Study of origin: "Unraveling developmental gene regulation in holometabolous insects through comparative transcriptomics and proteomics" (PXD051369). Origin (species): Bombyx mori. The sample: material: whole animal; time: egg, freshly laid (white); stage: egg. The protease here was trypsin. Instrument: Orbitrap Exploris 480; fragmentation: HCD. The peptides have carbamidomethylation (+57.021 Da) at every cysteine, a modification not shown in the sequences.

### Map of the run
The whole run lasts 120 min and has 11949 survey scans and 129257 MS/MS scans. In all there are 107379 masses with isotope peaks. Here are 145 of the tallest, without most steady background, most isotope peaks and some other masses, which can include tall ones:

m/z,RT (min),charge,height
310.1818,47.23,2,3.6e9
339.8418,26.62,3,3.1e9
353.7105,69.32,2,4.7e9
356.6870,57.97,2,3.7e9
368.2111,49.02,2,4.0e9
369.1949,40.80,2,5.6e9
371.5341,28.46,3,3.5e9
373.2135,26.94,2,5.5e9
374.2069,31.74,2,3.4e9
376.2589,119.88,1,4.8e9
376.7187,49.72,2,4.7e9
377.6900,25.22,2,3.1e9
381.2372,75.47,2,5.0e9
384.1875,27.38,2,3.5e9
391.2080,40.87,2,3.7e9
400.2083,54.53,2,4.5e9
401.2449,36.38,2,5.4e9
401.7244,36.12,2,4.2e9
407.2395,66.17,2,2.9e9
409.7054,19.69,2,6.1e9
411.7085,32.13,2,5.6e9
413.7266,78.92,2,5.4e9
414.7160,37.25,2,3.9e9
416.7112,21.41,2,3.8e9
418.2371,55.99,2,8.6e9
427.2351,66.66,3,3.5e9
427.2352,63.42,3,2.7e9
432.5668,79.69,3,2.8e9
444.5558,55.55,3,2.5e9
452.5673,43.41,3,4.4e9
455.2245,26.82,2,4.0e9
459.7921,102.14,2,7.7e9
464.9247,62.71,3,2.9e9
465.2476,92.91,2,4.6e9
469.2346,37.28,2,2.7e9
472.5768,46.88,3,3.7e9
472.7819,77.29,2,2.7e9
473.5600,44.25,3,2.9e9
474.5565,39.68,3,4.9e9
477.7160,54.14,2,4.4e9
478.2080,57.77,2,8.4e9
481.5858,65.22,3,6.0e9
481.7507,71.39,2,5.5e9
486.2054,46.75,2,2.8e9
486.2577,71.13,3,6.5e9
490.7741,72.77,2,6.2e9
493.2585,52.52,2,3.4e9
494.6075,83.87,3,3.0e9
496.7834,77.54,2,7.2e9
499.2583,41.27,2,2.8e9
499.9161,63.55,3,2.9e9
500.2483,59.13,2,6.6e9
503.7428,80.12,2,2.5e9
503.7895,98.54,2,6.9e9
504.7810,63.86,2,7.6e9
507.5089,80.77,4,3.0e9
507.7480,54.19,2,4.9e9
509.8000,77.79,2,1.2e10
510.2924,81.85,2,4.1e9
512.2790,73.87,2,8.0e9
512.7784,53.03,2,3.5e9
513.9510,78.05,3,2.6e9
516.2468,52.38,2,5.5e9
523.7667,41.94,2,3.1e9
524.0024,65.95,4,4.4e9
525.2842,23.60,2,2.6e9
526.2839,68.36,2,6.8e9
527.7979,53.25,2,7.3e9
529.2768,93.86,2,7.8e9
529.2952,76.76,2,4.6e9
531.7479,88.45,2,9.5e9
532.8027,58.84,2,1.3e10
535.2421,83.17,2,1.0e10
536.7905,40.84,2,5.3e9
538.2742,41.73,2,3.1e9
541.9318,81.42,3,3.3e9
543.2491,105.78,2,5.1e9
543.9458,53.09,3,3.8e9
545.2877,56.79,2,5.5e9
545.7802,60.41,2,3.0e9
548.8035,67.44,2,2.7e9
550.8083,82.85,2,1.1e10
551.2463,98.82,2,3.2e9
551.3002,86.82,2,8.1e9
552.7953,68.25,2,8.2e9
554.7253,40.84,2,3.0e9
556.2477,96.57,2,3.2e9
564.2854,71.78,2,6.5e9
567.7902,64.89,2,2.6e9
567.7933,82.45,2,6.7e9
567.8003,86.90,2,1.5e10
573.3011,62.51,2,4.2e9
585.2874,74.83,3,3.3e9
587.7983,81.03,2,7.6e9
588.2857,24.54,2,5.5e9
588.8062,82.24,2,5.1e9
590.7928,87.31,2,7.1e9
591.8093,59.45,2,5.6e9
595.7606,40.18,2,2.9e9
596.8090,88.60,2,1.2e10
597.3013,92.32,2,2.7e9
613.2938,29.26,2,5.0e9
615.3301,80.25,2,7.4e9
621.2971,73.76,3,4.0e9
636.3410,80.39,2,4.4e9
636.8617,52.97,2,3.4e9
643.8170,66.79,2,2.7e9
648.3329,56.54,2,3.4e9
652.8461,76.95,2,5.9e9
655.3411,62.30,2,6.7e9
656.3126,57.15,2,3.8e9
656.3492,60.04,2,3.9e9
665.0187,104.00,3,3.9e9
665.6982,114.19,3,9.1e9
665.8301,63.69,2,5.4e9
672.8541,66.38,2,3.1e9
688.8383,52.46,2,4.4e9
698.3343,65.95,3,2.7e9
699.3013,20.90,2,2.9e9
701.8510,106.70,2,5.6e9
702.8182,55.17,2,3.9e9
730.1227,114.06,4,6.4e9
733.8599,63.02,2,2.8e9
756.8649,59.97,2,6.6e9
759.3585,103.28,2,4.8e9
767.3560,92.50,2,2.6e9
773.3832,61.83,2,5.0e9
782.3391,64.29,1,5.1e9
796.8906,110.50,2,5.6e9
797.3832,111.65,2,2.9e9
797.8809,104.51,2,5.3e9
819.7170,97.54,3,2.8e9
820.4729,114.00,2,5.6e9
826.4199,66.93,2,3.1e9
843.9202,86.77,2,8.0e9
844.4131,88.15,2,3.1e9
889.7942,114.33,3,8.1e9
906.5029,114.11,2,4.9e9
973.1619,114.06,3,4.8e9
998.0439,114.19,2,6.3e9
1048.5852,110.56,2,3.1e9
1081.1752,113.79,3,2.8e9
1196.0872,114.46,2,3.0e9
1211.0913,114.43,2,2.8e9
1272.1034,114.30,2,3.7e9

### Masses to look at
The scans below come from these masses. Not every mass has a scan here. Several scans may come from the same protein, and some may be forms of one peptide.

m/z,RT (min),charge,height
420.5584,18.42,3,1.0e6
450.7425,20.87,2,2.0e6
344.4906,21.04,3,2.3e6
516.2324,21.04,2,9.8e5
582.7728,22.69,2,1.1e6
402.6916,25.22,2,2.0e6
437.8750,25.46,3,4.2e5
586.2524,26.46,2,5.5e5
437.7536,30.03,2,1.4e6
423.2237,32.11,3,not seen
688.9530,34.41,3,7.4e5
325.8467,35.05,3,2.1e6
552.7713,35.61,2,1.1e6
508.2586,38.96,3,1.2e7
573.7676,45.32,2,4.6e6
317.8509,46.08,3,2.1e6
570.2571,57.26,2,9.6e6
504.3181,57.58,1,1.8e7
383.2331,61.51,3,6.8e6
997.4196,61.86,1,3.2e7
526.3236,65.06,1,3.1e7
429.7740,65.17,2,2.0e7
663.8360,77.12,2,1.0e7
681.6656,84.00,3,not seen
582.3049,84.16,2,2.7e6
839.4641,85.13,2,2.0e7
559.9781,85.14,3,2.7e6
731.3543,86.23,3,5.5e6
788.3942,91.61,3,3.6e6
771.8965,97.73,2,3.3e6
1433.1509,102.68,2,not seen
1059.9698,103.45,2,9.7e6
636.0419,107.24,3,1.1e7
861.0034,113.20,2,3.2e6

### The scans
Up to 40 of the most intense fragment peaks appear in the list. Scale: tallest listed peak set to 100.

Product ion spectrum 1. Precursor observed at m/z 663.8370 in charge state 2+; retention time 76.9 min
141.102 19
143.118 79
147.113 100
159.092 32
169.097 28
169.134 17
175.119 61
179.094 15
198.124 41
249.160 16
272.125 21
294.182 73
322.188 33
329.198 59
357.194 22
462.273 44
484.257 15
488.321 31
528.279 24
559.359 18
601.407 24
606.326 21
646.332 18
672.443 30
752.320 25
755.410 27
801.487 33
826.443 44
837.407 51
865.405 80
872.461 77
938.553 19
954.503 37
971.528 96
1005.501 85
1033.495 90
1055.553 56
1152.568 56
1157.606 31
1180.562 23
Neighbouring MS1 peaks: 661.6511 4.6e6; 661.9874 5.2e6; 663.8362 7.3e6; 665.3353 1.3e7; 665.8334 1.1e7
Best hit: DGVTQM(+15.99)KKEFK (0.70); other (0.30)
Peak identities:
141.102 19 unknown
143.118 79 unknown
147.113 100 y1
159.092 32 unknown
169.097 28 unknown
169.134 17 unknown
175.119 61 unknown
179.094 15 unknown
198.124 41 unknown
249.160 16 unknown
272.125 21 b3
294.182 73 y2
322.188 33 unknown
329.198 59 unknown
357.194 22 unknown
462.273 44 unknown
484.257 15 unknown
488.321 31 unknown
528.279 24 y8^2
559.359 18 unknown
601.407 24 unknown
606.326 21 y10^2
646.332 18 unknown
672.443 30 unknown
752.320 25 unknown
755.410 27 unknown
801.487 33 unknown
826.443 44 y6
837.407 51 unknown
865.405 80 unknown
872.461 77 unknown
938.553 19 unknown
954.503 37 y7
971.528 96 unknown
1005.501 85 a9
1033.495 90 b9
1055.553 56 y8
1152.568 56 a10
1157.606 31 unknown
1180.562 23 b10

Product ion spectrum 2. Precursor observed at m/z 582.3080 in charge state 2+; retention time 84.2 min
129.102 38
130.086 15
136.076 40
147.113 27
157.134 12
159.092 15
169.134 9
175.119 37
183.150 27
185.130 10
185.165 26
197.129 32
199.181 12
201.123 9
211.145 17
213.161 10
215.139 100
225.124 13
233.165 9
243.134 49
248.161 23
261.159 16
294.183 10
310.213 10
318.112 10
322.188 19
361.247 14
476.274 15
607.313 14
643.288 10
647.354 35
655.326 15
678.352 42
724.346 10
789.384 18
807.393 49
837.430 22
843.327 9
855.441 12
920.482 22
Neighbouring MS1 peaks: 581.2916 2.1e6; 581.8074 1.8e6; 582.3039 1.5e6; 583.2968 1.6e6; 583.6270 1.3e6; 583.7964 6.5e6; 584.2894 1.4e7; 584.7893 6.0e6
Best hit: no peptide assigned

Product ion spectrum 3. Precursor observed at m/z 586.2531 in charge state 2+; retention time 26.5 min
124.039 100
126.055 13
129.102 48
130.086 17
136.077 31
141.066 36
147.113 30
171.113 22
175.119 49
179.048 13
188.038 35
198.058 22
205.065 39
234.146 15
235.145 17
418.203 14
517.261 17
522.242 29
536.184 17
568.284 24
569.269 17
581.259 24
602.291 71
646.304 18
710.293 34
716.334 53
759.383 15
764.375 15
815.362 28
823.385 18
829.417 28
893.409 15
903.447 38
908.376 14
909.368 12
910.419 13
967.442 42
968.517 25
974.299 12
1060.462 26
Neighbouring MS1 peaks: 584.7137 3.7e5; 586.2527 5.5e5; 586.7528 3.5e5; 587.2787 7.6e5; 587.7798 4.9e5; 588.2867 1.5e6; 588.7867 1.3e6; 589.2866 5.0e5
Best hit: GM(+15.99)GSLEAM(+15.99)ESK (0.99)
Peak identities:
124.039 100 unknown
126.055 13 unknown
129.102 48 y1-18
130.086 17 y1-17
136.077 31 unknown
141.066 36 b2-64
147.113 30 y1
171.113 22 unknown
175.119 49 unknown
179.048 13 unknown
188.038 35 unknown
198.058 22 unknown
205.065 39 b2
234.146 15 y2
235.145 17 unknown
418.203 14 unknown
517.261 17 y5-64
522.242 29 unknown
536.184 17 unknown
568.284 24 unknown
569.269 17 unknown
581.259 24 y5
602.291 71 unknown
646.304 18 y6-64
710.293 34 y6
716.334 53 unknown
759.383 15 unknown
764.375 15 unknown
815.362 28 unknown
823.385 18 y7
829.417 28 unknown
893.409 15 unknown
903.447 38 y9-64
908.376 14 unknown
909.368 12 unknown
910.419 13 y8
967.442 42 y9
968.517 25 unknown
974.299 12 unknown
1060.462 26 unknown

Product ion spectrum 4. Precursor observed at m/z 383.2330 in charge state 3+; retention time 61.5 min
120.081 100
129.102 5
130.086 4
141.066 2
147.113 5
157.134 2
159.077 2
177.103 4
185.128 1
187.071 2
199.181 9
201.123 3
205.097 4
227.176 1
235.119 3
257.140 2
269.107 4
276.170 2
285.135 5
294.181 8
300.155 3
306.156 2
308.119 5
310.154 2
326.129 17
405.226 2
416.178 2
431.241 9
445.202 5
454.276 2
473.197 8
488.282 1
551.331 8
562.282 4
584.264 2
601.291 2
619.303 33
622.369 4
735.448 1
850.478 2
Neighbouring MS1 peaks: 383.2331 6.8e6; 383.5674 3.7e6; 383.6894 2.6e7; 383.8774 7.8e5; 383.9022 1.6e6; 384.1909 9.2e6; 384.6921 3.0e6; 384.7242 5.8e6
Best hit: LIADIAPHAVK (0.90)
Peak identities:
120.081 100 unknown
129.102 5 y1-18
130.086 4 y1-17
141.066 2 unknown
147.113 5 y1
157.134 2 unknown
159.077 2 unknown
177.103 4 unknown
185.128 1 unknown
187.071 2 unknown
199.181 9 a2
201.123 3 unknown
205.097 4 unknown
227.176 1 b2
235.119 3 unknown
257.140 2 unknown
269.107 4 unknown
276.170 2 y5^2
285.135 5 unknown
294.181 8 unknown
300.155 3 unknown
306.156 2 unknown
308.119 5 unknown
310.154 2 unknown
326.129 17 unknown
405.226 2 unknown
416.178 2 unknown
431.241 9 unknown
445.202 5 unknown
454.276 2 y4
473.197 8 unknown
488.282 1 unknown
551.331 8 y5
562.282 4 unknown
584.264 2 unknown
601.291 2 unknown
619.303 33 unknown
622.369 4 y6
735.448 1 y7
850.478 2 y8

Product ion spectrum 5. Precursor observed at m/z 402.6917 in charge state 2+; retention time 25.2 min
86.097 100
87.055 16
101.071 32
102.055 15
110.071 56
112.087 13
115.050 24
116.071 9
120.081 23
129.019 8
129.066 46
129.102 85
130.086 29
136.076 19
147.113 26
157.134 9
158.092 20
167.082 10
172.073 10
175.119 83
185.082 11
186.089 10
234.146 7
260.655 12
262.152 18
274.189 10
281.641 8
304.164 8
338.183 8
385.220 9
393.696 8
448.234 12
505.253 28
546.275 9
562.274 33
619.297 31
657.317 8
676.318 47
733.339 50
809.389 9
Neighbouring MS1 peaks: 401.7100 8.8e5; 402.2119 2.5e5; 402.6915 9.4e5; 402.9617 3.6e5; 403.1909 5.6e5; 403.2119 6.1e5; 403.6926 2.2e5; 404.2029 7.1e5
Best hit: AGGGGGWSR (0.99)
Peak identities:
86.097 100 unknown
87.055 16 internal-GG-28
101.071 32 a2
102.055 15 unknown
110.071 56 unknown
112.087 13 imm. R-17
115.050 24 internal-GG
116.071 9 unknown
120.081 23 unknown
129.019 8 unknown
129.066 46 b2
129.102 85 unknown
130.086 29 unknown
136.076 19 unknown
147.113 26 unknown
157.134 9 unknown
158.092 20 a3
167.082 10 unknown
172.073 10 internal-GGG
175.119 83 y1
185.082 11 unknown
186.089 10 b3
234.146 7 unknown
260.655 12 unknown
262.152 18 y2
274.189 10 unknown
281.641 8 y5^2
304.164 8 unknown
338.183 8 unknown
385.220 9 unknown
393.696 8 unknown
448.234 12 y3
505.253 28 y4
546.275 9 unknown
562.274 33 y5
619.297 31 y6
657.317 8 unknown
676.318 47 y7
733.339 50 y8
809.389 9 unknown

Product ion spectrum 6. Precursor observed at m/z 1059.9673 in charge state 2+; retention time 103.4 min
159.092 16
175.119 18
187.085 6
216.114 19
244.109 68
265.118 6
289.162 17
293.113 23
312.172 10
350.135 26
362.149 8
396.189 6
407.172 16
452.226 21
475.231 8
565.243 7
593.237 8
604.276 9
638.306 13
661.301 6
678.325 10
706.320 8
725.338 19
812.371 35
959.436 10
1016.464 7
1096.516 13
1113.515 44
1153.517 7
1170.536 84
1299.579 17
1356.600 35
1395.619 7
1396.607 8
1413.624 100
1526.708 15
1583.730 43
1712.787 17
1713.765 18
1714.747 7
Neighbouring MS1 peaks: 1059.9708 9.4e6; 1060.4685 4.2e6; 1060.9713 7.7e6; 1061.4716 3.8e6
Best hit: GWYEGLGGEGPGFSSWYNR (0.99)
Peak identities:
159.092 16 imm. W
175.119 18 y1
187.085 6 unknown
216.114 19 a2
244.109 68 b2
265.118 6 internal-YE-28
289.162 17 y2
293.113 23 internal-YE
312.172 10 unknown
350.135 26 internal-YEG
362.149 8 unknown
396.189 6 unknown
407.172 16 b3
452.226 21 y3
475.231 8 unknown
565.243 7 a5
593.237 8 b5
604.276 9 unknown
638.306 13 y4
661.301 6 unknown
678.325 10 a6
706.320 8 b6
725.338 19 y5
812.371 35 y6
959.436 10 y7
1016.464 7 y8
1096.516 13 unknown
1113.515 44 y9
1153.517 7 y10-17
1170.536 84 y10
1299.579 17 y11
1356.600 35 y12
1395.619 7 y13-18
1396.607 8 y13-17
1413.624 100 y13
1526.708 15 y14
1583.730 43 y15
1712.787 17 unknown
1713.765 18 unknown
1714.747 7 unknown

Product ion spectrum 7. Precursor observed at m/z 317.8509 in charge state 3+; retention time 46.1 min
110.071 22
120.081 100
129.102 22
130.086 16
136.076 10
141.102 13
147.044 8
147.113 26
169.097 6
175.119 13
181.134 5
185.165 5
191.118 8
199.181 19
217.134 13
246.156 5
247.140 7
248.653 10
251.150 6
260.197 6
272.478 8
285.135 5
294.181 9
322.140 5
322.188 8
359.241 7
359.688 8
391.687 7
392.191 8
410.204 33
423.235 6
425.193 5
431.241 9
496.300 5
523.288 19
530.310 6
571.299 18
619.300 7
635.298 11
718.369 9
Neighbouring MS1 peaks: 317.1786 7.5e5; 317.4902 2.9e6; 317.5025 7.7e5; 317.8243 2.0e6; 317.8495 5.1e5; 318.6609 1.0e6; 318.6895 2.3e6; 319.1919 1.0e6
Best hit: ENVIHLAR (0.75); other (0.25)
Peak identities:
110.071 22 imm. H
120.081 100 unknown
129.102 22 unknown
130.086 16 unknown
136.076 10 unknown
141.102 13 unknown
147.044 8 unknown
147.113 26 unknown
169.097 6 unknown
175.119 13 y1
181.134 5 unknown
185.165 5 unknown
191.118 8 unknown
199.181 19 unknown
217.134 13 unknown
246.156 5 y2
247.140 7 unknown
248.653 10 y4^2
251.150 6 unknown
260.197 6 unknown
272.478 8 unknown
285.135 5 unknown
294.181 9 unknown
322.140 5 unknown
322.188 8 unknown
359.241 7 y3
359.688 8 unknown
391.687 7 unknown
392.191 8 unknown
410.204 33 unknown
423.235 6 unknown
425.193 5 unknown
431.241 9 unknown
496.300 5 y4
523.288 19 unknown
530.310 6 unknown
571.299 18 unknown
619.300 7 unknown
635.298 11 unknown
718.369 9 unknown

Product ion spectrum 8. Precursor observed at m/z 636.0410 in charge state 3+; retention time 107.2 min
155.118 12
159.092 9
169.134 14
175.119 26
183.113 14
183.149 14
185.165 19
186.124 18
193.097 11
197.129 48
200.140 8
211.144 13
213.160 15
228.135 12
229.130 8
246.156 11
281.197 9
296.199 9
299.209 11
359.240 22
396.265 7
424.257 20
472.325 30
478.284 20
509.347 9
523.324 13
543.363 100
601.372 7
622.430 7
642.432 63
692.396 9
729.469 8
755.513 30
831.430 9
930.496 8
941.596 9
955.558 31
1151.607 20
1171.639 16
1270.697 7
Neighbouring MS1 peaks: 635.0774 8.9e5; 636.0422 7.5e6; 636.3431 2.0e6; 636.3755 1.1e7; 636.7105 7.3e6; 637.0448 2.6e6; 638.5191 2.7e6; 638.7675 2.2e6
Best hit: GKLPIINNDGELVALIAR (0.99)
Peak identities:
155.118 12 unknown
159.092 9 unknown
169.134 14 unknown
175.119 26 y1
183.113 14 unknown
183.149 14 internal-LP-28
185.165 19 internal-LV-28
186.124 18 b2
193.097 11 unknown
197.129 48 unknown
200.140 8 internal-IN-28
211.144 13 internal-LP
213.160 15 internal-LV
228.135 12 internal-IN
229.130 8 y2-17
246.156 11 y2
281.197 9 b3-18
296.199 9 unknown
299.209 11 b3
359.240 22 y3
396.265 7 b4
424.257 20 unknown
472.325 30 y4
478.284 20 unknown
509.347 9 b5
523.324 13 unknown
543.363 100 y5
601.372 7 unknown
622.430 7 b6
642.432 63 y6
692.396 9 unknown
729.469 8 unknown
755.513 30 y7
831.430 9 unknown
930.496 8 unknown
941.596 9 unknown
955.558 31 unknown
1151.607 20 b11
1171.639 16 unknown
1270.697 7 unknown

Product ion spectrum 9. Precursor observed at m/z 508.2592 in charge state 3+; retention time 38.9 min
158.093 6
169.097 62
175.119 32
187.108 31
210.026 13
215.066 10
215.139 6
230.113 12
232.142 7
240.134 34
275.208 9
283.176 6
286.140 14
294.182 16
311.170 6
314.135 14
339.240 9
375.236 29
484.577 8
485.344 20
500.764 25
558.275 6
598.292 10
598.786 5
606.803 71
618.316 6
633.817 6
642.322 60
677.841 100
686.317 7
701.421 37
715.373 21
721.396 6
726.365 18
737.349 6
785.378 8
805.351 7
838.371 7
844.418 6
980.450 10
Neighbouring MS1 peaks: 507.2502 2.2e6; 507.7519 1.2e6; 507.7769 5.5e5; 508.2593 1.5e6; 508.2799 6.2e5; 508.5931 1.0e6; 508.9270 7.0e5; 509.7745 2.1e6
Best hit: APAAPDREPGADSIR (0.99)
Peak identities:
158.093 6 y1-17
169.097 62 b2
175.119 32 y1
187.108 31 unknown
210.026 13 unknown
215.066 10 unknown
215.139 6 unknown
230.113 12 unknown
232.142 7 unknown
240.134 34 b3
275.208 9 unknown
283.176 6 a4
286.140 14 unknown
294.182 16 unknown
311.170 6 b4
314.135 14 unknown
339.240 9 unknown
375.236 29 y3
484.577 8 y14^3
485.344 20 unknown
500.764 25 y9^2
558.275 6 y10^2
598.292 10 y11-17^2
598.786 5 unknown
606.803 71 y11^2
618.316 6 y6
633.817 6 unknown
642.322 60 y12^2
677.841 100 y13^2
686.317 7 unknown
701.421 37 unknown
715.373 21 y7
721.396 6 unknown
726.365 18 y14^2
737.349 6 unknown
785.378 8 unknown
805.351 7 unknown
838.371 7 unknown
844.418 6 y8
980.450 10 unknown

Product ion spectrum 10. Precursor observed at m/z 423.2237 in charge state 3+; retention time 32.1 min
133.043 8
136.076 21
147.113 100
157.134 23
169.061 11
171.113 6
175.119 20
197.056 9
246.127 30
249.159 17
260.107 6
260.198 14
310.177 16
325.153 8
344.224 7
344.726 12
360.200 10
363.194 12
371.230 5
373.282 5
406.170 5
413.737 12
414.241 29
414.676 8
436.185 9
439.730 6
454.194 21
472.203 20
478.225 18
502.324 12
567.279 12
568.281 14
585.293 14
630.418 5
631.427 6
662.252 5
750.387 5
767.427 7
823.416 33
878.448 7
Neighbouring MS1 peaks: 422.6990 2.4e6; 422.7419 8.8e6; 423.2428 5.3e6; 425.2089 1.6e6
Best hit: VCLQQNHQIK (0.90)
Peak identities:
133.043 8 imm. C(cam)
136.076 21 unknown
147.113 100 y1
157.134 23 unknown
169.061 11 unknown
171.113 6 unknown
175.119 20 unknown
197.056 9 unknown
246.127 30 unknown
249.159 17 unknown
260.107 6 b2
260.198 14 y2
310.177 16 unknown
325.153 8 unknown
344.224 7 unknown
344.726 12 unknown
360.200 10 unknown
363.194 12 unknown
371.230 5 y3-17
373.282 5 unknown
406.170 5 unknown
413.737 12 unknown
414.241 29 unknown
414.676 8 unknown
436.185 9 unknown
439.730 6 y7-17^2
454.194 21 unknown
472.203 20 unknown
478.225 18 unknown
502.324 12 unknown
567.279 12 unknown
568.281 14 unknown
585.293 14 unknown
630.418 5 unknown
631.427 6 unknown
662.252 5 unknown
750.387 5 y6-17
767.427 7 y6
823.416 33 unknown
878.448 7 y7-17

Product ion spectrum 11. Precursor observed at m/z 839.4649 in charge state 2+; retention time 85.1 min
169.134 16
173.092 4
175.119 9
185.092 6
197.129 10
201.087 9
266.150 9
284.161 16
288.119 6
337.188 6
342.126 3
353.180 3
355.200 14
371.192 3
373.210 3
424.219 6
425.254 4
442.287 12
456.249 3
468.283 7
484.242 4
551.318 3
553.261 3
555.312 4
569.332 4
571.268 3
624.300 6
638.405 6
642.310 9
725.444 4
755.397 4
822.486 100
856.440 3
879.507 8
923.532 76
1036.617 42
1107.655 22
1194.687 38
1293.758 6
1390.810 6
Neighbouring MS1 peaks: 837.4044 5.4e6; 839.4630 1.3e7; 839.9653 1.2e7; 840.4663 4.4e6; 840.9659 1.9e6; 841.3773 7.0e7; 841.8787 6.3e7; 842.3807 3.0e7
Best hit: AESPVSAITPSPVPAVR (0.99)
Peak identities:
169.134 16 internal-PV-28
173.092 4 a2
175.119 9 y1
185.092 6 internal-SP
197.129 10 internal-PV
201.087 9 b2
266.150 9 internal-SPV-18
284.161 16 internal-SPV
288.119 6 b3
337.188 6 unknown
342.126 3 unknown
353.180 3 unknown
355.200 14 internal-PVSA
371.192 3 internal-SPVS
373.210 3 internal-SAIT
424.219 6 unknown
425.254 4 y4-17
442.287 12 unknown
456.249 3 a5
468.283 7 internal-PVSAI
484.242 4 b5
551.318 3 unknown
553.261 3 b6-18
555.312 4 unknown
569.332 4 internal-PVSAIT
571.268 3 b6
624.300 6 b7-18
638.405 6 y6
642.310 9 b7
725.444 4 unknown
755.397 4 b8
822.486 100 y8
856.440 3 b9
879.507 8 unknown
923.532 76 y9
1036.617 42 y10
1107.655 22 y11
1194.687 38 y12
1293.758 6 y13
1390.810 6 y14

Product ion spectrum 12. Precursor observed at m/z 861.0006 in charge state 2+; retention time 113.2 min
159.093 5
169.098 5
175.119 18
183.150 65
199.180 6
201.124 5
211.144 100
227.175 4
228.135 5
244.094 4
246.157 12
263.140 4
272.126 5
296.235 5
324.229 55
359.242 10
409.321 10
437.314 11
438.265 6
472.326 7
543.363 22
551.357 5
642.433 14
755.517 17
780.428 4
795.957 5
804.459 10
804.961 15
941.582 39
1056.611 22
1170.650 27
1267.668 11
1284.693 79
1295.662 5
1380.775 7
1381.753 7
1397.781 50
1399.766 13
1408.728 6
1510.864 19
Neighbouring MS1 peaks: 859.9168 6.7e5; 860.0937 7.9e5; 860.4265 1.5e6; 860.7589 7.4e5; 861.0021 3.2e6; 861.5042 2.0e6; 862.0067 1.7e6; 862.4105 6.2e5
Relative to scan 8, this peptide measures about 185.11 Da lighter. The peaks in common include scan 8's y1, y2, y3, y4, y5, y6 and y7. Moved by the same mass: scan 8's b4 to 211.144 (b2 here), b5 to 324.229 (b3 here), b6 to 437.314 (b4 here).
Best hit: LPIINNDGELVALIAR (0.99)
Peak identities:
159.093 5 unknown
169.098 5 unknown
175.119 18 y1
183.150 65 a2
199.180 6 internal-II-28
201.124 5 unknown
211.144 100 b2
227.175 4 internal-II
228.135 5 internal-IN
244.094 4 unknown
246.157 12 y2
263.140 4 unknown
272.126 5 unknown
296.235 5 a3
324.229 55 b3
359.242 10 y3
409.321 10 a4
437.314 11 b4
438.265 6 unknown
472.326 7 y4
543.363 22 y5
551.357 5 b5
642.433 14 y6
755.517 17 y7
780.428 4 b7
795.957 5 y15-17^2
804.459 10 y15^2
804.961 15 y15^2 iso1
941.582 39 y9
1056.611 22 y10
1170.650 27 y11
1267.668 11 y12-17
1284.693 79 y12
1295.662 5 unknown
1380.775 7 unknown
1381.753 7 unknown
1397.781 50 y13
1399.766 13 unknown
1408.728 6 unknown
1510.864 19 y14

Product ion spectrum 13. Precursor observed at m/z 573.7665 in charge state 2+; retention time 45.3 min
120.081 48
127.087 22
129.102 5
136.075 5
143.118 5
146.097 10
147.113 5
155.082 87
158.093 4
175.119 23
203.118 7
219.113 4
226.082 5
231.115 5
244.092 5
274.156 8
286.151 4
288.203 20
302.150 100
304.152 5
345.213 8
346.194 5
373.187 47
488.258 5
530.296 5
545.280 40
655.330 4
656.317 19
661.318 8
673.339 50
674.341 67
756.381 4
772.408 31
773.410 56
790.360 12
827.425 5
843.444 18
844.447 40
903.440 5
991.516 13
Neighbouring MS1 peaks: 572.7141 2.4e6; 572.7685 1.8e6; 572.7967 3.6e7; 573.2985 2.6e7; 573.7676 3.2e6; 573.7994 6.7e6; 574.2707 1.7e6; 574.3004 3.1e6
Best hit: QDIEEEDLR (0.90)
Peak identities:
120.081 48 unknown
127.087 22 unknown
129.102 5 unknown
136.075 5 unknown
143.118 5 unknown
146.097 10 unknown
147.113 5 unknown
155.082 87 unknown
158.093 4 y1-17
175.119 23 y1
203.118 7 unknown
219.113 4 unknown
226.082 5 b2-18
231.115 5 unknown
244.092 5 b2
274.156 8 unknown
286.151 4 unknown
288.203 20 y2
302.150 100 unknown
304.152 5 unknown
345.213 8 unknown
346.194 5 unknown
373.187 47 unknown
488.258 5 unknown
530.296 5 unknown
545.280 40 unknown
655.330 4 unknown
656.317 19 unknown
661.318 8 y5
673.339 50 unknown
674.341 67 unknown
756.381 4 unknown
772.408 31 unknown
773.410 56 unknown
790.360 12 y6
827.425 5 unknown
843.444 18 unknown
844.447 40 unknown
903.440 5 y7
991.516 13 unknown

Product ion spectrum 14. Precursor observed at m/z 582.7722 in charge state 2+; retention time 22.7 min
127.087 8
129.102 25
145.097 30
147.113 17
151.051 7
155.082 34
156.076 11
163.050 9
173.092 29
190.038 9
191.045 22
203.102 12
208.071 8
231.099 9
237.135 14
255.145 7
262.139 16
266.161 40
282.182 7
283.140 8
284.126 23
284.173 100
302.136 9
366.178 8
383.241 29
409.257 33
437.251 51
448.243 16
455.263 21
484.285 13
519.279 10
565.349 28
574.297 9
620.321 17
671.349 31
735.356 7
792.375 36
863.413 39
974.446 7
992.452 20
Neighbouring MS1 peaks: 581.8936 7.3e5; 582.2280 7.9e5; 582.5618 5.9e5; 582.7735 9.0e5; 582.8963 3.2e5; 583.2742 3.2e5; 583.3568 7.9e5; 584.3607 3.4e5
Best hit: ATEAGDTASVDK (0.99)
Peak identities:
127.087 8 unknown
129.102 25 y1-18
145.097 30 a2
147.113 17 y1
151.051 7 unknown
155.082 34 b2-18
156.076 11 unknown
163.050 9 unknown
173.092 29 b2
190.038 9 unknown
191.045 22 unknown
203.102 12 unknown
208.071 8 unknown
231.099 9 unknown
237.135 14 unknown
255.145 7 unknown
262.139 16 y2
266.161 40 unknown
282.182 7 unknown
283.140 8 unknown
284.126 23 b3-18
284.173 100 unknown
302.136 9 b3
366.178 8 unknown
383.241 29 unknown
409.257 33 unknown
437.251 51 unknown
448.243 16 y4
455.263 21 unknown
484.285 13 unknown
519.279 10 y5
565.349 28 unknown
574.297 9 unknown
620.321 17 y6
671.349 31 unknown
735.356 7 y7
792.375 36 y8
863.413 39 y9
974.446 7 y10-18
992.452 20 y10

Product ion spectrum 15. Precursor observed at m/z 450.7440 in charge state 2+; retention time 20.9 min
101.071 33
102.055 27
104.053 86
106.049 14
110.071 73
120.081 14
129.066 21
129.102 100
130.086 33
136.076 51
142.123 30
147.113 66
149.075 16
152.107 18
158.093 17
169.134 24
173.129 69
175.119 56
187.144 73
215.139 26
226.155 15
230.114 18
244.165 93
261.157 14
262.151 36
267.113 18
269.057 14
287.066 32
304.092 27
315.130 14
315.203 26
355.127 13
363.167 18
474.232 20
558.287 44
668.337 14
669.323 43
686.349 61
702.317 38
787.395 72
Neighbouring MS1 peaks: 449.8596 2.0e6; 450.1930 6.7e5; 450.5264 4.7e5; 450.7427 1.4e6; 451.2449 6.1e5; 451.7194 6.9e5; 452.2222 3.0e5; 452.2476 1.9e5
Best hit: LTQNEAPK (0.99)
Peak identities:
101.071 33 imm. Q
102.055 27 imm. E
104.053 86 unknown
106.049 14 unknown
110.071 73 unknown
120.081 14 unknown
129.066 21 unknown
129.102 100 y1-18
130.086 33 y1-17
136.076 51 unknown
142.123 30 unknown
147.113 66 y1
149.075 16 unknown
152.107 18 unknown
158.093 17 unknown
169.134 24 unknown
173.129 69 unknown
175.119 56 unknown
187.144 73 a2
215.139 26 b2
226.155 15 y2-18
230.114 18 unknown
244.165 93 y2
261.157 14 unknown
262.151 36 unknown
267.113 18 unknown
269.057 14 unknown
287.066 32 unknown
304.092 27 unknown
315.130 14 internal-NEA
315.203 26 y3
355.127 13 unknown
363.167 18 unknown
474.232 20 unknown
558.287 44 y5
668.337 14 y6-18
669.323 43 y6-17
686.349 61 y6
702.317 38 unknown
787.395 72 y7

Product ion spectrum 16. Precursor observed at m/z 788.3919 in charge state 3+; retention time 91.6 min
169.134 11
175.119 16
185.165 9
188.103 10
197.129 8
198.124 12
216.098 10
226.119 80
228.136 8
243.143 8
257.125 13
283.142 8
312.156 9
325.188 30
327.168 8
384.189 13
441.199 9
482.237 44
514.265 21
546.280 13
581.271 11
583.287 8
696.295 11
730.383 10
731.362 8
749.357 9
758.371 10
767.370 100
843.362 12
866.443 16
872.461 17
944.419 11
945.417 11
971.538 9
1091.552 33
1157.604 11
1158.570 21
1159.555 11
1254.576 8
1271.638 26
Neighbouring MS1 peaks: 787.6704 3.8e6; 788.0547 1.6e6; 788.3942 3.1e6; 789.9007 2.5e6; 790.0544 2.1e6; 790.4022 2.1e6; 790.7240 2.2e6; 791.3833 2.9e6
Best hit: NKDGVPVDEFGLPQVPSTPQTH as its M+1 isotope (0.90)
Peak identities:
169.134 11 internal-VP-28
175.119 16 unknown
185.165 9 unknown
188.103 10 unknown
197.129 8 internal-VP
198.124 12 unknown
216.098 10 unknown
226.119 80 b2-17
228.136 8 internal-QV
243.143 8 b2
257.125 13 y2
283.142 8 y5-18^2
312.156 9 internal-PVD
325.188 30 internal-PQV
327.168 8 internal-TPQ
384.189 13 y7^2
441.199 9 internal-PVDE
482.237 44 y4
514.265 21 b5
546.280 13 y10^2
581.271 11 unknown
583.287 8 y5
696.295 11 unknown
730.383 10 unknown
731.362 8 unknown
749.357 9 y7-18
758.371 10 unknown
767.370 100 y7
843.362 12 unknown
866.443 16 y8
872.461 17 unknown
944.419 11 unknown
945.417 11 unknown
971.538 9 unknown
1091.552 33 y10
1157.604 11 unknown
1158.570 21 unknown
1159.555 11 unknown
1254.576 8 unknown
1271.638 26 b12

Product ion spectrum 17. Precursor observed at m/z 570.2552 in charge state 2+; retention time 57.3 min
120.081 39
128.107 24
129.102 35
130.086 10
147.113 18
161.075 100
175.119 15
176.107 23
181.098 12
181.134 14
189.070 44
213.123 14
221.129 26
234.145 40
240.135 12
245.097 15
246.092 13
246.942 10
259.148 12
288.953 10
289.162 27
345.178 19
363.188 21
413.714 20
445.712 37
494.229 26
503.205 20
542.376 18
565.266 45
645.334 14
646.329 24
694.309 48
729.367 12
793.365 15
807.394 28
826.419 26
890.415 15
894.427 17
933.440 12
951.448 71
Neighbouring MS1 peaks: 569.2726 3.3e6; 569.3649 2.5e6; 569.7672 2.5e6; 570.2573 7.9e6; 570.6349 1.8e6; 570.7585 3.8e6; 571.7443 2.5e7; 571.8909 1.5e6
Best hit: GMGSLEAMESK (0.99)
Peak identities:
120.081 39 unknown
128.107 24 unknown
129.102 35 y1-18
130.086 10 y1-17
147.113 18 y1
161.075 100 a2
175.119 15 unknown
176.107 23 unknown
181.098 12 unknown
181.134 14 unknown
189.070 44 b2
213.123 14 unknown
221.129 26 unknown
234.145 40 y2
240.135 12 unknown
245.097 15 unknown
246.092 13 b3
246.942 10 unknown
259.148 12 unknown
288.953 10 unknown
289.162 27 unknown
345.178 19 y3-18
363.188 21 y3
413.714 20 unknown
445.712 37 unknown
494.229 26 y4
503.205 20 unknown
542.376 18 unknown
565.266 45 y5
645.334 14 unknown
646.329 24 unknown
694.309 48 y6
729.367 12 unknown
793.365 15 unknown
807.394 28 y7
826.419 26 unknown
890.415 15 unknown
894.427 17 y8
933.440 12 y9-18
951.448 71 y9

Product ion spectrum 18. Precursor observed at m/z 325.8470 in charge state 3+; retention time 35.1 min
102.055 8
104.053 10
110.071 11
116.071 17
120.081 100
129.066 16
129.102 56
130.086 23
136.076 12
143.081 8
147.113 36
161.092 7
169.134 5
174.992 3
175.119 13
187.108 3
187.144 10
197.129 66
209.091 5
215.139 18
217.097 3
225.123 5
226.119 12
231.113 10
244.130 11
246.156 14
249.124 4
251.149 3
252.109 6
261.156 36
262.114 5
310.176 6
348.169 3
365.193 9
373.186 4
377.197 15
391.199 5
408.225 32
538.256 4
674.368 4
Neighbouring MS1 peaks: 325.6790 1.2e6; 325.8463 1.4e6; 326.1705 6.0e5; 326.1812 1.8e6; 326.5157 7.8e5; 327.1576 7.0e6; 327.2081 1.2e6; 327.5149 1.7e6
Best hit: STLNHIYK (0.90)
Peak identities:
102.055 8 unknown
104.053 10 unknown
110.071 11 imm. H
116.071 17 unknown
120.081 100 unknown
129.066 16 unknown
129.102 56 y1-18
130.086 23 y1-17
136.076 12 imm. Y
143.081 8 unknown
147.113 36 y1
161.092 7 a2
169.134 5 unknown
174.992 3 unknown
175.119 13 unknown
187.108 3 unknown
187.144 10 unknown
197.129 66 unknown
209.091 5 unknown
215.139 18 unknown
217.097 3 unknown
225.123 5 unknown
226.119 12 unknown
231.113 10 unknown
244.130 11 unknown
246.156 14 unknown
249.124 4 unknown
251.149 3 unknown
252.109 6 unknown
261.156 36 unknown
262.114 5 unknown
310.176 6 y2
348.169 3 unknown
365.193 9 unknown
373.186 4 unknown
377.197 15 unknown
391.199 5 unknown
408.225 32 unknown
538.256 4 unknown
674.368 4 y5

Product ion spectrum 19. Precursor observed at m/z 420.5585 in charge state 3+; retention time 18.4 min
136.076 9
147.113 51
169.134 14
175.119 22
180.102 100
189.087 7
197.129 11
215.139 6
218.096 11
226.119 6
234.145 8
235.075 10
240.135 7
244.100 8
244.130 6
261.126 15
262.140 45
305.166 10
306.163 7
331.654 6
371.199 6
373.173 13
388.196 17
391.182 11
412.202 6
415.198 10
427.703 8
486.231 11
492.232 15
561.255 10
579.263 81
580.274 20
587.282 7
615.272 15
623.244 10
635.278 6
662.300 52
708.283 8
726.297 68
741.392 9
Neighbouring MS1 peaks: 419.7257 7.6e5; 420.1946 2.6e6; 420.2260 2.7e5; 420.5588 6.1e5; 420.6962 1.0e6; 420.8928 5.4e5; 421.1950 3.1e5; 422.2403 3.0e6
Best hit: REEAEKELQK (0.90)
Peak identities:
136.076 9 unknown
147.113 51 y1
169.134 14 unknown
175.119 22 unknown
180.102 100 unknown
189.087 7 unknown
197.129 11 unknown
215.139 6 unknown
218.096 11 unknown
226.119 6 unknown
234.145 8 unknown
235.075 10 unknown
240.135 7 unknown
244.100 8 unknown
244.130 6 unknown
261.126 15 unknown
262.140 45 unknown
305.166 10 unknown
306.163 7 unknown
331.654 6 unknown
371.199 6 unknown
373.173 13 unknown
388.196 17 unknown
391.182 11 unknown
412.202 6 unknown
415.198 10 b3
427.703 8 b7-18^2
486.231 11 b4
492.232 15 unknown
561.255 10 unknown
579.263 81 unknown
580.274 20 unknown
587.282 7 a5
615.272 15 b5
623.244 10 unknown
635.278 6 unknown
662.300 52 unknown
708.283 8 unknown
726.297 68 unknown
741.392 9 unknown

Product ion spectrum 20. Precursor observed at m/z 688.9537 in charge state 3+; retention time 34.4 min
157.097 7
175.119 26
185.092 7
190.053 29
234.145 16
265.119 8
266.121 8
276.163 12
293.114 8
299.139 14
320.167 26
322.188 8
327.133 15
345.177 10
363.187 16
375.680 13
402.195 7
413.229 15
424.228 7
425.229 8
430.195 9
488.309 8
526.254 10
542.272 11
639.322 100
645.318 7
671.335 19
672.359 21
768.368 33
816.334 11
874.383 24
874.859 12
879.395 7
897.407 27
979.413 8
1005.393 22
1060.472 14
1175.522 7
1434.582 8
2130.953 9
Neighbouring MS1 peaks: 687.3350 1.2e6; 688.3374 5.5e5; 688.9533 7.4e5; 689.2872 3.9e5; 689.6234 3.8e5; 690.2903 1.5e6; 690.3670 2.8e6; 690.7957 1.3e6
Best hit: (+42.01)-M(+15.99)KPSESGDDYEEPEHTR (0.99)
Peak identities:
157.097 7 internal-PS-28
175.119 26 y1
185.092 7 internal-PS
190.053 29 b1
234.145 16 unknown
265.119 8 internal-YE-28
266.121 8 unknown
276.163 12 y2
293.114 8 internal-YE
299.139 14 unknown
320.167 26 y5^2
322.188 8 unknown
327.133 15 unknown
345.177 10 unknown
363.187 16 unknown
375.680 13 y6-18^2
402.195 7 unknown
413.229 15 y3
424.228 7 unknown
425.229 8 unknown
430.195 9 unknown
488.309 8 unknown
526.254 10 unknown
542.272 11 y4
639.322 100 y5
645.318 7 unknown
671.335 19 unknown
672.359 21 unknown
768.368 33 y6
816.334 11 unknown
874.383 24 unknown
874.859 12 unknown
879.395 7 y7-18
897.407 27 y7
979.413 8 unknown
1005.393 22 b9
1060.472 14 y8
1175.522 7 unknown
1434.582 8 y12
2130.953 9 unknown

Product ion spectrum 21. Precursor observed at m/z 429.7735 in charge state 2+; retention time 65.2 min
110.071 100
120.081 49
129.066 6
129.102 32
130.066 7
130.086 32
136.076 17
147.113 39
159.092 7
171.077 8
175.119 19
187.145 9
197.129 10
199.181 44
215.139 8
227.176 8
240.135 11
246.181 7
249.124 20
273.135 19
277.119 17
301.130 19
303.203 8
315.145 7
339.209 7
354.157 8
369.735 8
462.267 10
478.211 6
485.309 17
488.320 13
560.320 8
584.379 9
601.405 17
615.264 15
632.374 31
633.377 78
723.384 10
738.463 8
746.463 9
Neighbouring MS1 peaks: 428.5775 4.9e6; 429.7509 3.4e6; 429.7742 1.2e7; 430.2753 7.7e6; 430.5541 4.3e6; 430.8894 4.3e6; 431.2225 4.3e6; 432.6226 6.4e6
Best hit: LIGIVTSR (0.90)
Peak identities:
110.071 100 unknown
120.081 49 unknown
129.066 6 unknown
129.102 32 unknown
130.066 7 unknown
130.086 32 unknown
136.076 17 unknown
147.113 39 unknown
159.092 7 unknown
171.077 8 unknown
175.119 19 y1
187.145 9 unknown
197.129 10 unknown
199.181 44 a2
215.139 8 unknown
227.176 8 b2
240.135 11 unknown
246.181 7 unknown
249.124 20 unknown
273.135 19 unknown
277.119 17 unknown
301.130 19 unknown
303.203 8 unknown
315.145 7 unknown
339.209 7 unknown
354.157 8 unknown
369.735 8 unknown
462.267 10 y4
478.211 6 unknown
485.309 17 unknown
488.320 13 unknown
560.320 8 unknown
584.379 9 unknown
601.405 17 unknown
615.264 15 unknown
632.374 31 y6
633.377 78 unknown
723.384 10 unknown
738.463 8 unknown
746.463 9 unknown

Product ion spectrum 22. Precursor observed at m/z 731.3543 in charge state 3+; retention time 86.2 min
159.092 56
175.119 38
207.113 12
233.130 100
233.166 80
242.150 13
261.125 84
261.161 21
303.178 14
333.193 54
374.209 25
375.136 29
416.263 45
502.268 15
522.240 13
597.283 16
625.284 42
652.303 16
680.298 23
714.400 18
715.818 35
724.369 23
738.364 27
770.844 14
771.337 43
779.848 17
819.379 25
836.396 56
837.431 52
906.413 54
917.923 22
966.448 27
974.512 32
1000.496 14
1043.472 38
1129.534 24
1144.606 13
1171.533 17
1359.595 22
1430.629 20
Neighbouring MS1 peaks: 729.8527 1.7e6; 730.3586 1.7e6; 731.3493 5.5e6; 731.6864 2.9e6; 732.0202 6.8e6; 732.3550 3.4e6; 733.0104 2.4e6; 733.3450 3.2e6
Best hit: FLPYLQAGMQHSCQDLGAR (0.99)
Peak identities:
159.092 56 unknown
175.119 38 y1
207.113 12 unknown
233.130 100 internal-PY-28
233.166 80 a2
242.150 13 internal-LQ
261.125 84 internal-PY
261.161 21 b2
303.178 14 y3
333.193 54 unknown
374.209 25 internal-LPY
375.136 29 unknown
416.263 45 y4
502.268 15 internal-PYLQ
522.240 13 y9^2
597.283 16 unknown
625.284 42 unknown
652.303 16 unknown
680.298 23 y12^2
714.400 18 unknown
715.818 35 y13^2
724.369 23 unknown
738.364 27 unknown
770.844 14 y14-18^2
771.337 43 y14-17^2
779.848 17 y14^2
819.379 25 y7
836.396 56 y15^2
837.431 52 unknown
906.413 54 y8
917.923 22 y16^2
966.448 27 y17^2
974.512 32 unknown
1000.496 14 unknown
1043.472 38 y9
1129.534 24 unknown
1144.606 13 unknown
1171.533 17 y10
1359.595 22 y12
1430.629 20 y13

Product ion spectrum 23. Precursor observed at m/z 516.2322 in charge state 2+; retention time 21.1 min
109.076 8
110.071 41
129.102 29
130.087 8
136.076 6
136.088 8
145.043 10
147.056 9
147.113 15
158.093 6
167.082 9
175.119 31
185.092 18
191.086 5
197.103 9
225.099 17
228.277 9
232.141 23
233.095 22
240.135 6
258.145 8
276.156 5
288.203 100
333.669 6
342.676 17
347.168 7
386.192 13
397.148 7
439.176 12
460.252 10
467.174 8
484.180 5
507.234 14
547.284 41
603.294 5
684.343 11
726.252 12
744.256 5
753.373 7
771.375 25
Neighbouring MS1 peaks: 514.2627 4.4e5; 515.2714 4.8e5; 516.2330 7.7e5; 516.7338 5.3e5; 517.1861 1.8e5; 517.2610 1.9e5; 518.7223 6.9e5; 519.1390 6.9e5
Best hit: EMSHSGDLR (0.99)
Peak identities:
109.076 8 unknown
110.071 41 imm. H
129.102 29 unknown
130.087 8 unknown
136.076 6 unknown
136.088 8 unknown
145.043 10 unknown
147.056 9 unknown
147.113 15 unknown
158.093 6 y1-17
167.082 9 unknown
175.119 31 y1
185.092 18 unknown
191.086 5 unknown
197.103 9 internal-SH-28
225.099 17 internal-SH
228.277 9 unknown
232.141 23 unknown
233.095 22 a2
240.135 6 unknown
258.145 8 unknown
276.156 5 unknown
288.203 100 y2
333.669 6 y6-18^2
342.676 17 y6^2
347.168 7 unknown
386.192 13 y7^2
397.148 7 internal-HSGD
439.176 12 unknown
460.252 10 y4
467.174 8 b4-18
484.180 5 unknown
507.234 14 unknown
547.284 41 y5
603.294 5 unknown
684.343 11 y6
726.252 12 b7-18
744.256 5 b7
753.373 7 unknown
771.375 25 y7

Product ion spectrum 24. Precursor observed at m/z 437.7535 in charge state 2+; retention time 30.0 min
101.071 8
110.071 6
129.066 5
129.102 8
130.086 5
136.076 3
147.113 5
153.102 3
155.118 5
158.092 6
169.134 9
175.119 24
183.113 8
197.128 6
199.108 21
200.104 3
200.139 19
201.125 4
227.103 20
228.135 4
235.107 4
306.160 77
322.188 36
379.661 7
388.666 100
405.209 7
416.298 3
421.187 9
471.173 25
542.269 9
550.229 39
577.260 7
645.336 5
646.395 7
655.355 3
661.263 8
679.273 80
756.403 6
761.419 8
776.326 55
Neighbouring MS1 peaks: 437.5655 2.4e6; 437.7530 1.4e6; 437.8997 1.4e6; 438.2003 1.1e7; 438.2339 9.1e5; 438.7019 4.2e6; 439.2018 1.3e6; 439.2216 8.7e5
Best hit: ISEEKLR (0.50); LDTELRK (0.10); other (0.40)
Peak identities for the leading candidate:
101.071 8 unknown
110.071 6 unknown
129.066 5 unknown
129.102 8 unknown
130.086 5 unknown
136.076 3 unknown
147.113 5 unknown
153.102 3 unknown
155.118 5 unknown
158.092 6 y1-17
169.134 9 unknown
175.119 24 y1
183.113 8 b2-18
197.128 6 unknown
199.108 21 unknown
200.104 3 unknown
200.139 19 unknown
201.125 4 b2
227.103 20 unknown
228.135 4 unknown
235.107 4 unknown
306.160 77 unknown
322.188 36 unknown
379.661 7 unknown
388.666 100 unknown
405.209 7 unknown
416.298 3 y3
421.187 9 unknown
471.173 25 unknown
542.269 9 unknown
550.229 39 unknown
577.260 7 unknown
645.336 5 unknown
646.395 7 unknown
655.355 3 unknown
661.263 8 unknown
679.273 80 unknown
756.403 6 unknown
761.419 8 y6
776.326 55 unknown
Likely interfering peptide: NLAGAQTIHGGGSK, charge 3, m/z 437.57; its peaks: 147.113 y1, 228.135 b2, 405.209 y5, 542.269 y6, 655.355 y7, 756.403 y8

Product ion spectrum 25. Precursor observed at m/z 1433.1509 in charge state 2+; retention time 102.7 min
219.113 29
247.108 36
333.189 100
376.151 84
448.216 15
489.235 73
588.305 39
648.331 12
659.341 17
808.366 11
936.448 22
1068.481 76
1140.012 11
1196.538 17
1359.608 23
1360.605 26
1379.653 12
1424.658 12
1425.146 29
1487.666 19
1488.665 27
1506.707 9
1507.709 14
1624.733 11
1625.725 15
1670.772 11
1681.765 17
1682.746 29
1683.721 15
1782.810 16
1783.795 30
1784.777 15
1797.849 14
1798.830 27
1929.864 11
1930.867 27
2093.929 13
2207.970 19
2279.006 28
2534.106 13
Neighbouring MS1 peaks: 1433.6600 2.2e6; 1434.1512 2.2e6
Best hit: unassigned

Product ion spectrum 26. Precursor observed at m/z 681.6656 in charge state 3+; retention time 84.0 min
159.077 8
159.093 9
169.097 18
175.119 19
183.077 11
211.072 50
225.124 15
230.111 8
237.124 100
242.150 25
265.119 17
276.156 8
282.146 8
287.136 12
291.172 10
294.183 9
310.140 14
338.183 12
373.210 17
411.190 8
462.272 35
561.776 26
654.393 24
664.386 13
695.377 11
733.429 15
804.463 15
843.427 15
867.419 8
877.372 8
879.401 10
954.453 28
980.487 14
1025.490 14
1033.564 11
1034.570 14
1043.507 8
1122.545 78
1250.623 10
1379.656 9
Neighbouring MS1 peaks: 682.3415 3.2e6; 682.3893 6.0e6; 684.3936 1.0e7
Best hit: TYSAQLEGNVHGLFSYEK (0.90)
Peak identities:
159.077 8 unknown
159.093 9 unknown
169.097 18 unknown
175.119 19 unknown
183.077 11 unknown
211.072 50 unknown
225.124 15 unknown
230.111 8 unknown
237.124 100 a2
242.150 25 unknown
265.119 17 b2
276.156 8 y2
282.146 8 unknown
287.136 12 internal-SAQ
291.172 10 unknown
294.183 9 unknown
310.140 14 unknown
338.183 12 unknown
373.210 17 unknown
411.190 8 unknown
462.272 35 unknown
561.776 26 unknown
654.393 24 unknown
664.386 13 unknown
695.377 11 unknown
733.429 15 unknown
804.463 15 unknown
843.427 15 y7
867.419 8 unknown
877.372 8 unknown
879.401 10 unknown
954.453 28 unknown
980.487 14 y8
1025.490 14 unknown
1033.564 11 unknown
1034.570 14 unknown
1043.507 8 unknown
1122.545 78 unknown
1250.623 10 y11
1379.656 9 y12

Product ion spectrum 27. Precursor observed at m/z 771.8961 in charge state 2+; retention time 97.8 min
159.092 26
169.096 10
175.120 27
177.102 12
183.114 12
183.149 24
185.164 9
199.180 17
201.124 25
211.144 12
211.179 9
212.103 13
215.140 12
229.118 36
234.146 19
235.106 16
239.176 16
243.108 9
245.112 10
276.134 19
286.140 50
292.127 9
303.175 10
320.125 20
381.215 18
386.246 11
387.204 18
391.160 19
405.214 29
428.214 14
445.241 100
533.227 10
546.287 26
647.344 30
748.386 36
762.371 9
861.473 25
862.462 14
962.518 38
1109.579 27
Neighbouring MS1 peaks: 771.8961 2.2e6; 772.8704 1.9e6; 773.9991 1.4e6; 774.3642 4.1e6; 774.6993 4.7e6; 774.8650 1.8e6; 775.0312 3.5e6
Best hit: LDGFFTLTTTPNSK as its M+1 isotope (0.99)
Peak identities:
159.092 26 unknown
169.096 10 unknown
175.120 27 unknown
177.102 12 unknown
183.114 12 unknown
183.149 24 unknown
185.164 9 unknown
199.180 17 unknown
201.124 25 a2
211.144 12 unknown
211.179 9 unknown
212.103 13 internal-PN
215.140 12 internal-TL
229.118 36 b2
234.146 19 y2
235.106 16 unknown
239.176 16 unknown
243.108 9 unknown
245.112 10 unknown
276.134 19 unknown
286.140 50 b3
292.127 9 unknown
303.175 10 unknown
320.125 20 internal-DGF
381.215 18 unknown
386.246 11 unknown
387.204 18 unknown
391.160 19 unknown
405.214 29 unknown
428.214 14 y4-17
445.241 100 y4
533.227 10 unknown
546.287 26 y5
647.344 30 y6
748.386 36 y7
762.371 9 unknown
861.473 25 y8
862.462 14 unknown
962.518 38 y9
1109.579 27 y10

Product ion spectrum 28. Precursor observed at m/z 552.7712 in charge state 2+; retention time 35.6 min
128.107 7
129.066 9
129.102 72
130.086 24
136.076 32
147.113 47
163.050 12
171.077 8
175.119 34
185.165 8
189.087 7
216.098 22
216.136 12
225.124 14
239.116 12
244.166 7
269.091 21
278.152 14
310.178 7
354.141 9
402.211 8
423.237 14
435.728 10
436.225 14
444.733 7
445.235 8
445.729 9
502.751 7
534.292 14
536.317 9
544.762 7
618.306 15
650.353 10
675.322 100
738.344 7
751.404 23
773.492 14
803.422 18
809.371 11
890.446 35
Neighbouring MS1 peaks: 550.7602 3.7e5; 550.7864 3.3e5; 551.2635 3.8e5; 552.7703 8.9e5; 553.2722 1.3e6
Best hit: DTHTTISAMK (0.99)
Peak identities:
128.107 7 unknown
129.066 9 unknown
129.102 72 y1-18
130.086 24 y1-17
136.076 32 unknown
147.113 47 y1
163.050 12 unknown
171.077 8 unknown
175.119 34 unknown
185.165 8 unknown
189.087 7 a2
216.098 22 unknown
216.136 12 unknown
225.124 14 unknown
239.116 12 unknown
244.166 7 unknown
269.091 21 unknown
278.152 14 y2
310.178 7 unknown
354.141 9 b3
402.211 8 unknown
423.237 14 unknown
435.728 10 y8-18^2
436.225 14 y4
444.733 7 y8^2
445.235 8 y8^2 iso1
445.729 9 unknown
502.751 7 unknown
534.292 14 unknown
536.317 9 unknown
544.762 7 unknown
618.306 15 unknown
650.353 10 y6
675.322 100 unknown
738.344 7 b7-18
751.404 23 y7
773.492 14 unknown
803.422 18 unknown
809.371 11 b8-18
890.446 35 unknown

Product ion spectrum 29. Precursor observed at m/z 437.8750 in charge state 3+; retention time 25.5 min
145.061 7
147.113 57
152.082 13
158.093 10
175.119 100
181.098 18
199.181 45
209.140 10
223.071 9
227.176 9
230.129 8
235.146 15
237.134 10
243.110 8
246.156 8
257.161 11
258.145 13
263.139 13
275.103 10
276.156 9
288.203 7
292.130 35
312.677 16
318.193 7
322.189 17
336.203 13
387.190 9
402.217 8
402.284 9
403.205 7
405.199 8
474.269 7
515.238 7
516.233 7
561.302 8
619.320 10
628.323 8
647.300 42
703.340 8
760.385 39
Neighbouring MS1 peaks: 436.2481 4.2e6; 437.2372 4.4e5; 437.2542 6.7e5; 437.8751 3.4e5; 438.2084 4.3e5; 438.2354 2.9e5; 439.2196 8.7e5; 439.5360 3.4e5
Best hit: not identified

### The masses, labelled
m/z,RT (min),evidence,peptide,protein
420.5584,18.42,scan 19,REEAEKELQK,Flap endonuclease 1 (A0A8R1WKR6)
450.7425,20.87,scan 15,LTQNEAPK,Protein odr-4 homolog (A0A8R2AP65)
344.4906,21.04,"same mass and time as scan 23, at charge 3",EMSHSGDLR,Inosine-5'-monophosphate dehydrogenase (A0A8R1WKZ1)
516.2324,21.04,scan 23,EMSHSGDLR,Inosine-5'-monophosphate dehydrogenase (A0A8R1WKZ1)
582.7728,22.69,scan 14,ATEAGDTASVDK,Flap endonuclease 1 (A0A8R1WKR6)
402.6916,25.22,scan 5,AGGGGGWSR,Heterogeneous nuclear ribonucleoprotein A1 (Q1HPT3)
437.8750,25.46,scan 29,no label,-
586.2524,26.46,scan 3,GM(+15.99)GSLEAM(+15.99)ESK,Inosine-5'-monophosphate dehydrogenase (A0A8R1WKZ1)
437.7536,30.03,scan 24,ISEEKLR (uncertain),-
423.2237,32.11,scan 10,VCLQQNHQIK,Heterogeneous nuclear ribonucleoprotein A1 (Q1HPT3)
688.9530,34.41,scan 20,(+42.01)-M(+15.99)KPSESGDDYEEPEHTR,Heterogeneous nuclear ribonucleoprotein A1 (Q1HPT3)
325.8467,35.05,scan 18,STLNHIYK,Protein odr-4 homolog (A0A8R2AP65)
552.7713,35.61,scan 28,DTHTTISAMK,Charged multivesicular body protein 5 (A0A8R1WN02)
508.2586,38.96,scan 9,APAAPDREPGADSIR,Charged multivesicular body protein 5 (A0A8R1WN02)
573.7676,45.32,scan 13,QDIEEEDLR,Heterogeneous nuclear ribonucleoprotein A1 (Q1HPT3)
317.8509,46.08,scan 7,ENVIHLAR (uncertain),"Protein odr-4 homolog (A0A8R2AP65), if the peptide is right"
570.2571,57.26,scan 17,GMGSLEAMESK,Inosine-5'-monophosphate dehydrogenase (A0A8R1WKZ1)
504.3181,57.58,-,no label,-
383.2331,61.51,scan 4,LIADIAPHAVK,Flap endonuclease 1 (A0A8R1WKR6)
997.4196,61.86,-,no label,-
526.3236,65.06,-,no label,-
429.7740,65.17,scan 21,LIGIVTSR,Inosine-5'-monophosphate dehydrogenase (A0A8R1WKZ1)
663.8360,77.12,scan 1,DGVTQM(+15.99)KKEFK (uncertain),"Charged multivesicular body protein 5 (A0A8R1WN02), if the peptide is right"
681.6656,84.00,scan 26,TYSAQLEGNVHGLFSYEK,Inosine-5'-monophosphate dehydrogenase (A0A8R1WKZ1)
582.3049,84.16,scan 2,no label,-
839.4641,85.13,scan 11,AESPVSAITPSPVPAVR,BmCho-112
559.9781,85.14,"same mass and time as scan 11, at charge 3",AESPVSAITPSPVPAVR,BmCho-112
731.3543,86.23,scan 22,FLPYLQAGMQHSCQDLGAR,Inosine-5'-monophosphate dehydrogenase (A0A8R1WKZ1)
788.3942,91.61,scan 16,NKDGVPVDEFGLPQVPSTPQTH as its M+1 isotope,Charged multivesicular body protein 5 (A0A8R1WN02)
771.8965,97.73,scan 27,LDGFFTLTTTPNSK as its M+1 isotope,Flap endonuclease 1 (A0A8R1WKR6)
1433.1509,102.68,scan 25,no label,-
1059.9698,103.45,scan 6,GWYEGLGGEGPGFSSWYNR,BmCho-112
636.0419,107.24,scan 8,GKLPIINNDGELVALIAR,Inosine-5'-monophosphate dehydrogenase (A0A8R1WKZ1)
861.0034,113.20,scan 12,LPIINNDGELVALIAR,Inosine-5'-monophosphate dehydrogenase (A0A8R1WKZ1)

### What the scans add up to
- Scans 3, 8, 12, 17, 21, 22, 23 and 26: 7 peptides of Inosine-5'-monophosphate dehydrogenase (A0A8R1WKZ1). These scans cover residues 149-156, 201-218, 407-417, 454-472, 479-487 and 492-509 of its 512 residues.
- Scans 4, 14, 19 and 27: 4 peptides of Flap endonuclease 1 (101741812, A0A8R1WKR6). These scans cover residues 9-19, 104-125 and 340-353 of its 380 residues.
- Scans 5, 10, 13 and 20: 4 peptides of Heterogeneous nuclear ribonucleoprotein A1 (100101226, Q1HPT3). These scans cover residues 1-17, 117-125, 165-174 and 206-214 of its 316 residues.
- Scans 6 and 11: 2 peptides of Chorion early B (BmCho-112, A0A0K2S2Y9). These scans cover residues 25-43 and 130-146 of its 164 residues.
- Scans 9, 16 and 28: 3 peptides of Charged multivesicular body protein 5 (A0A8R1WN02). These scans cover residues 101-110 and 189-225 of its 225 residues. Scan 1 may belong here too.
- Scans 15 and 18: 2 peptides of Protein odr-4 homolog (A0A8R2AP65). These scans cover residues 119-126 and 258-265 of its 466 residues. Scan 7 may belong here too.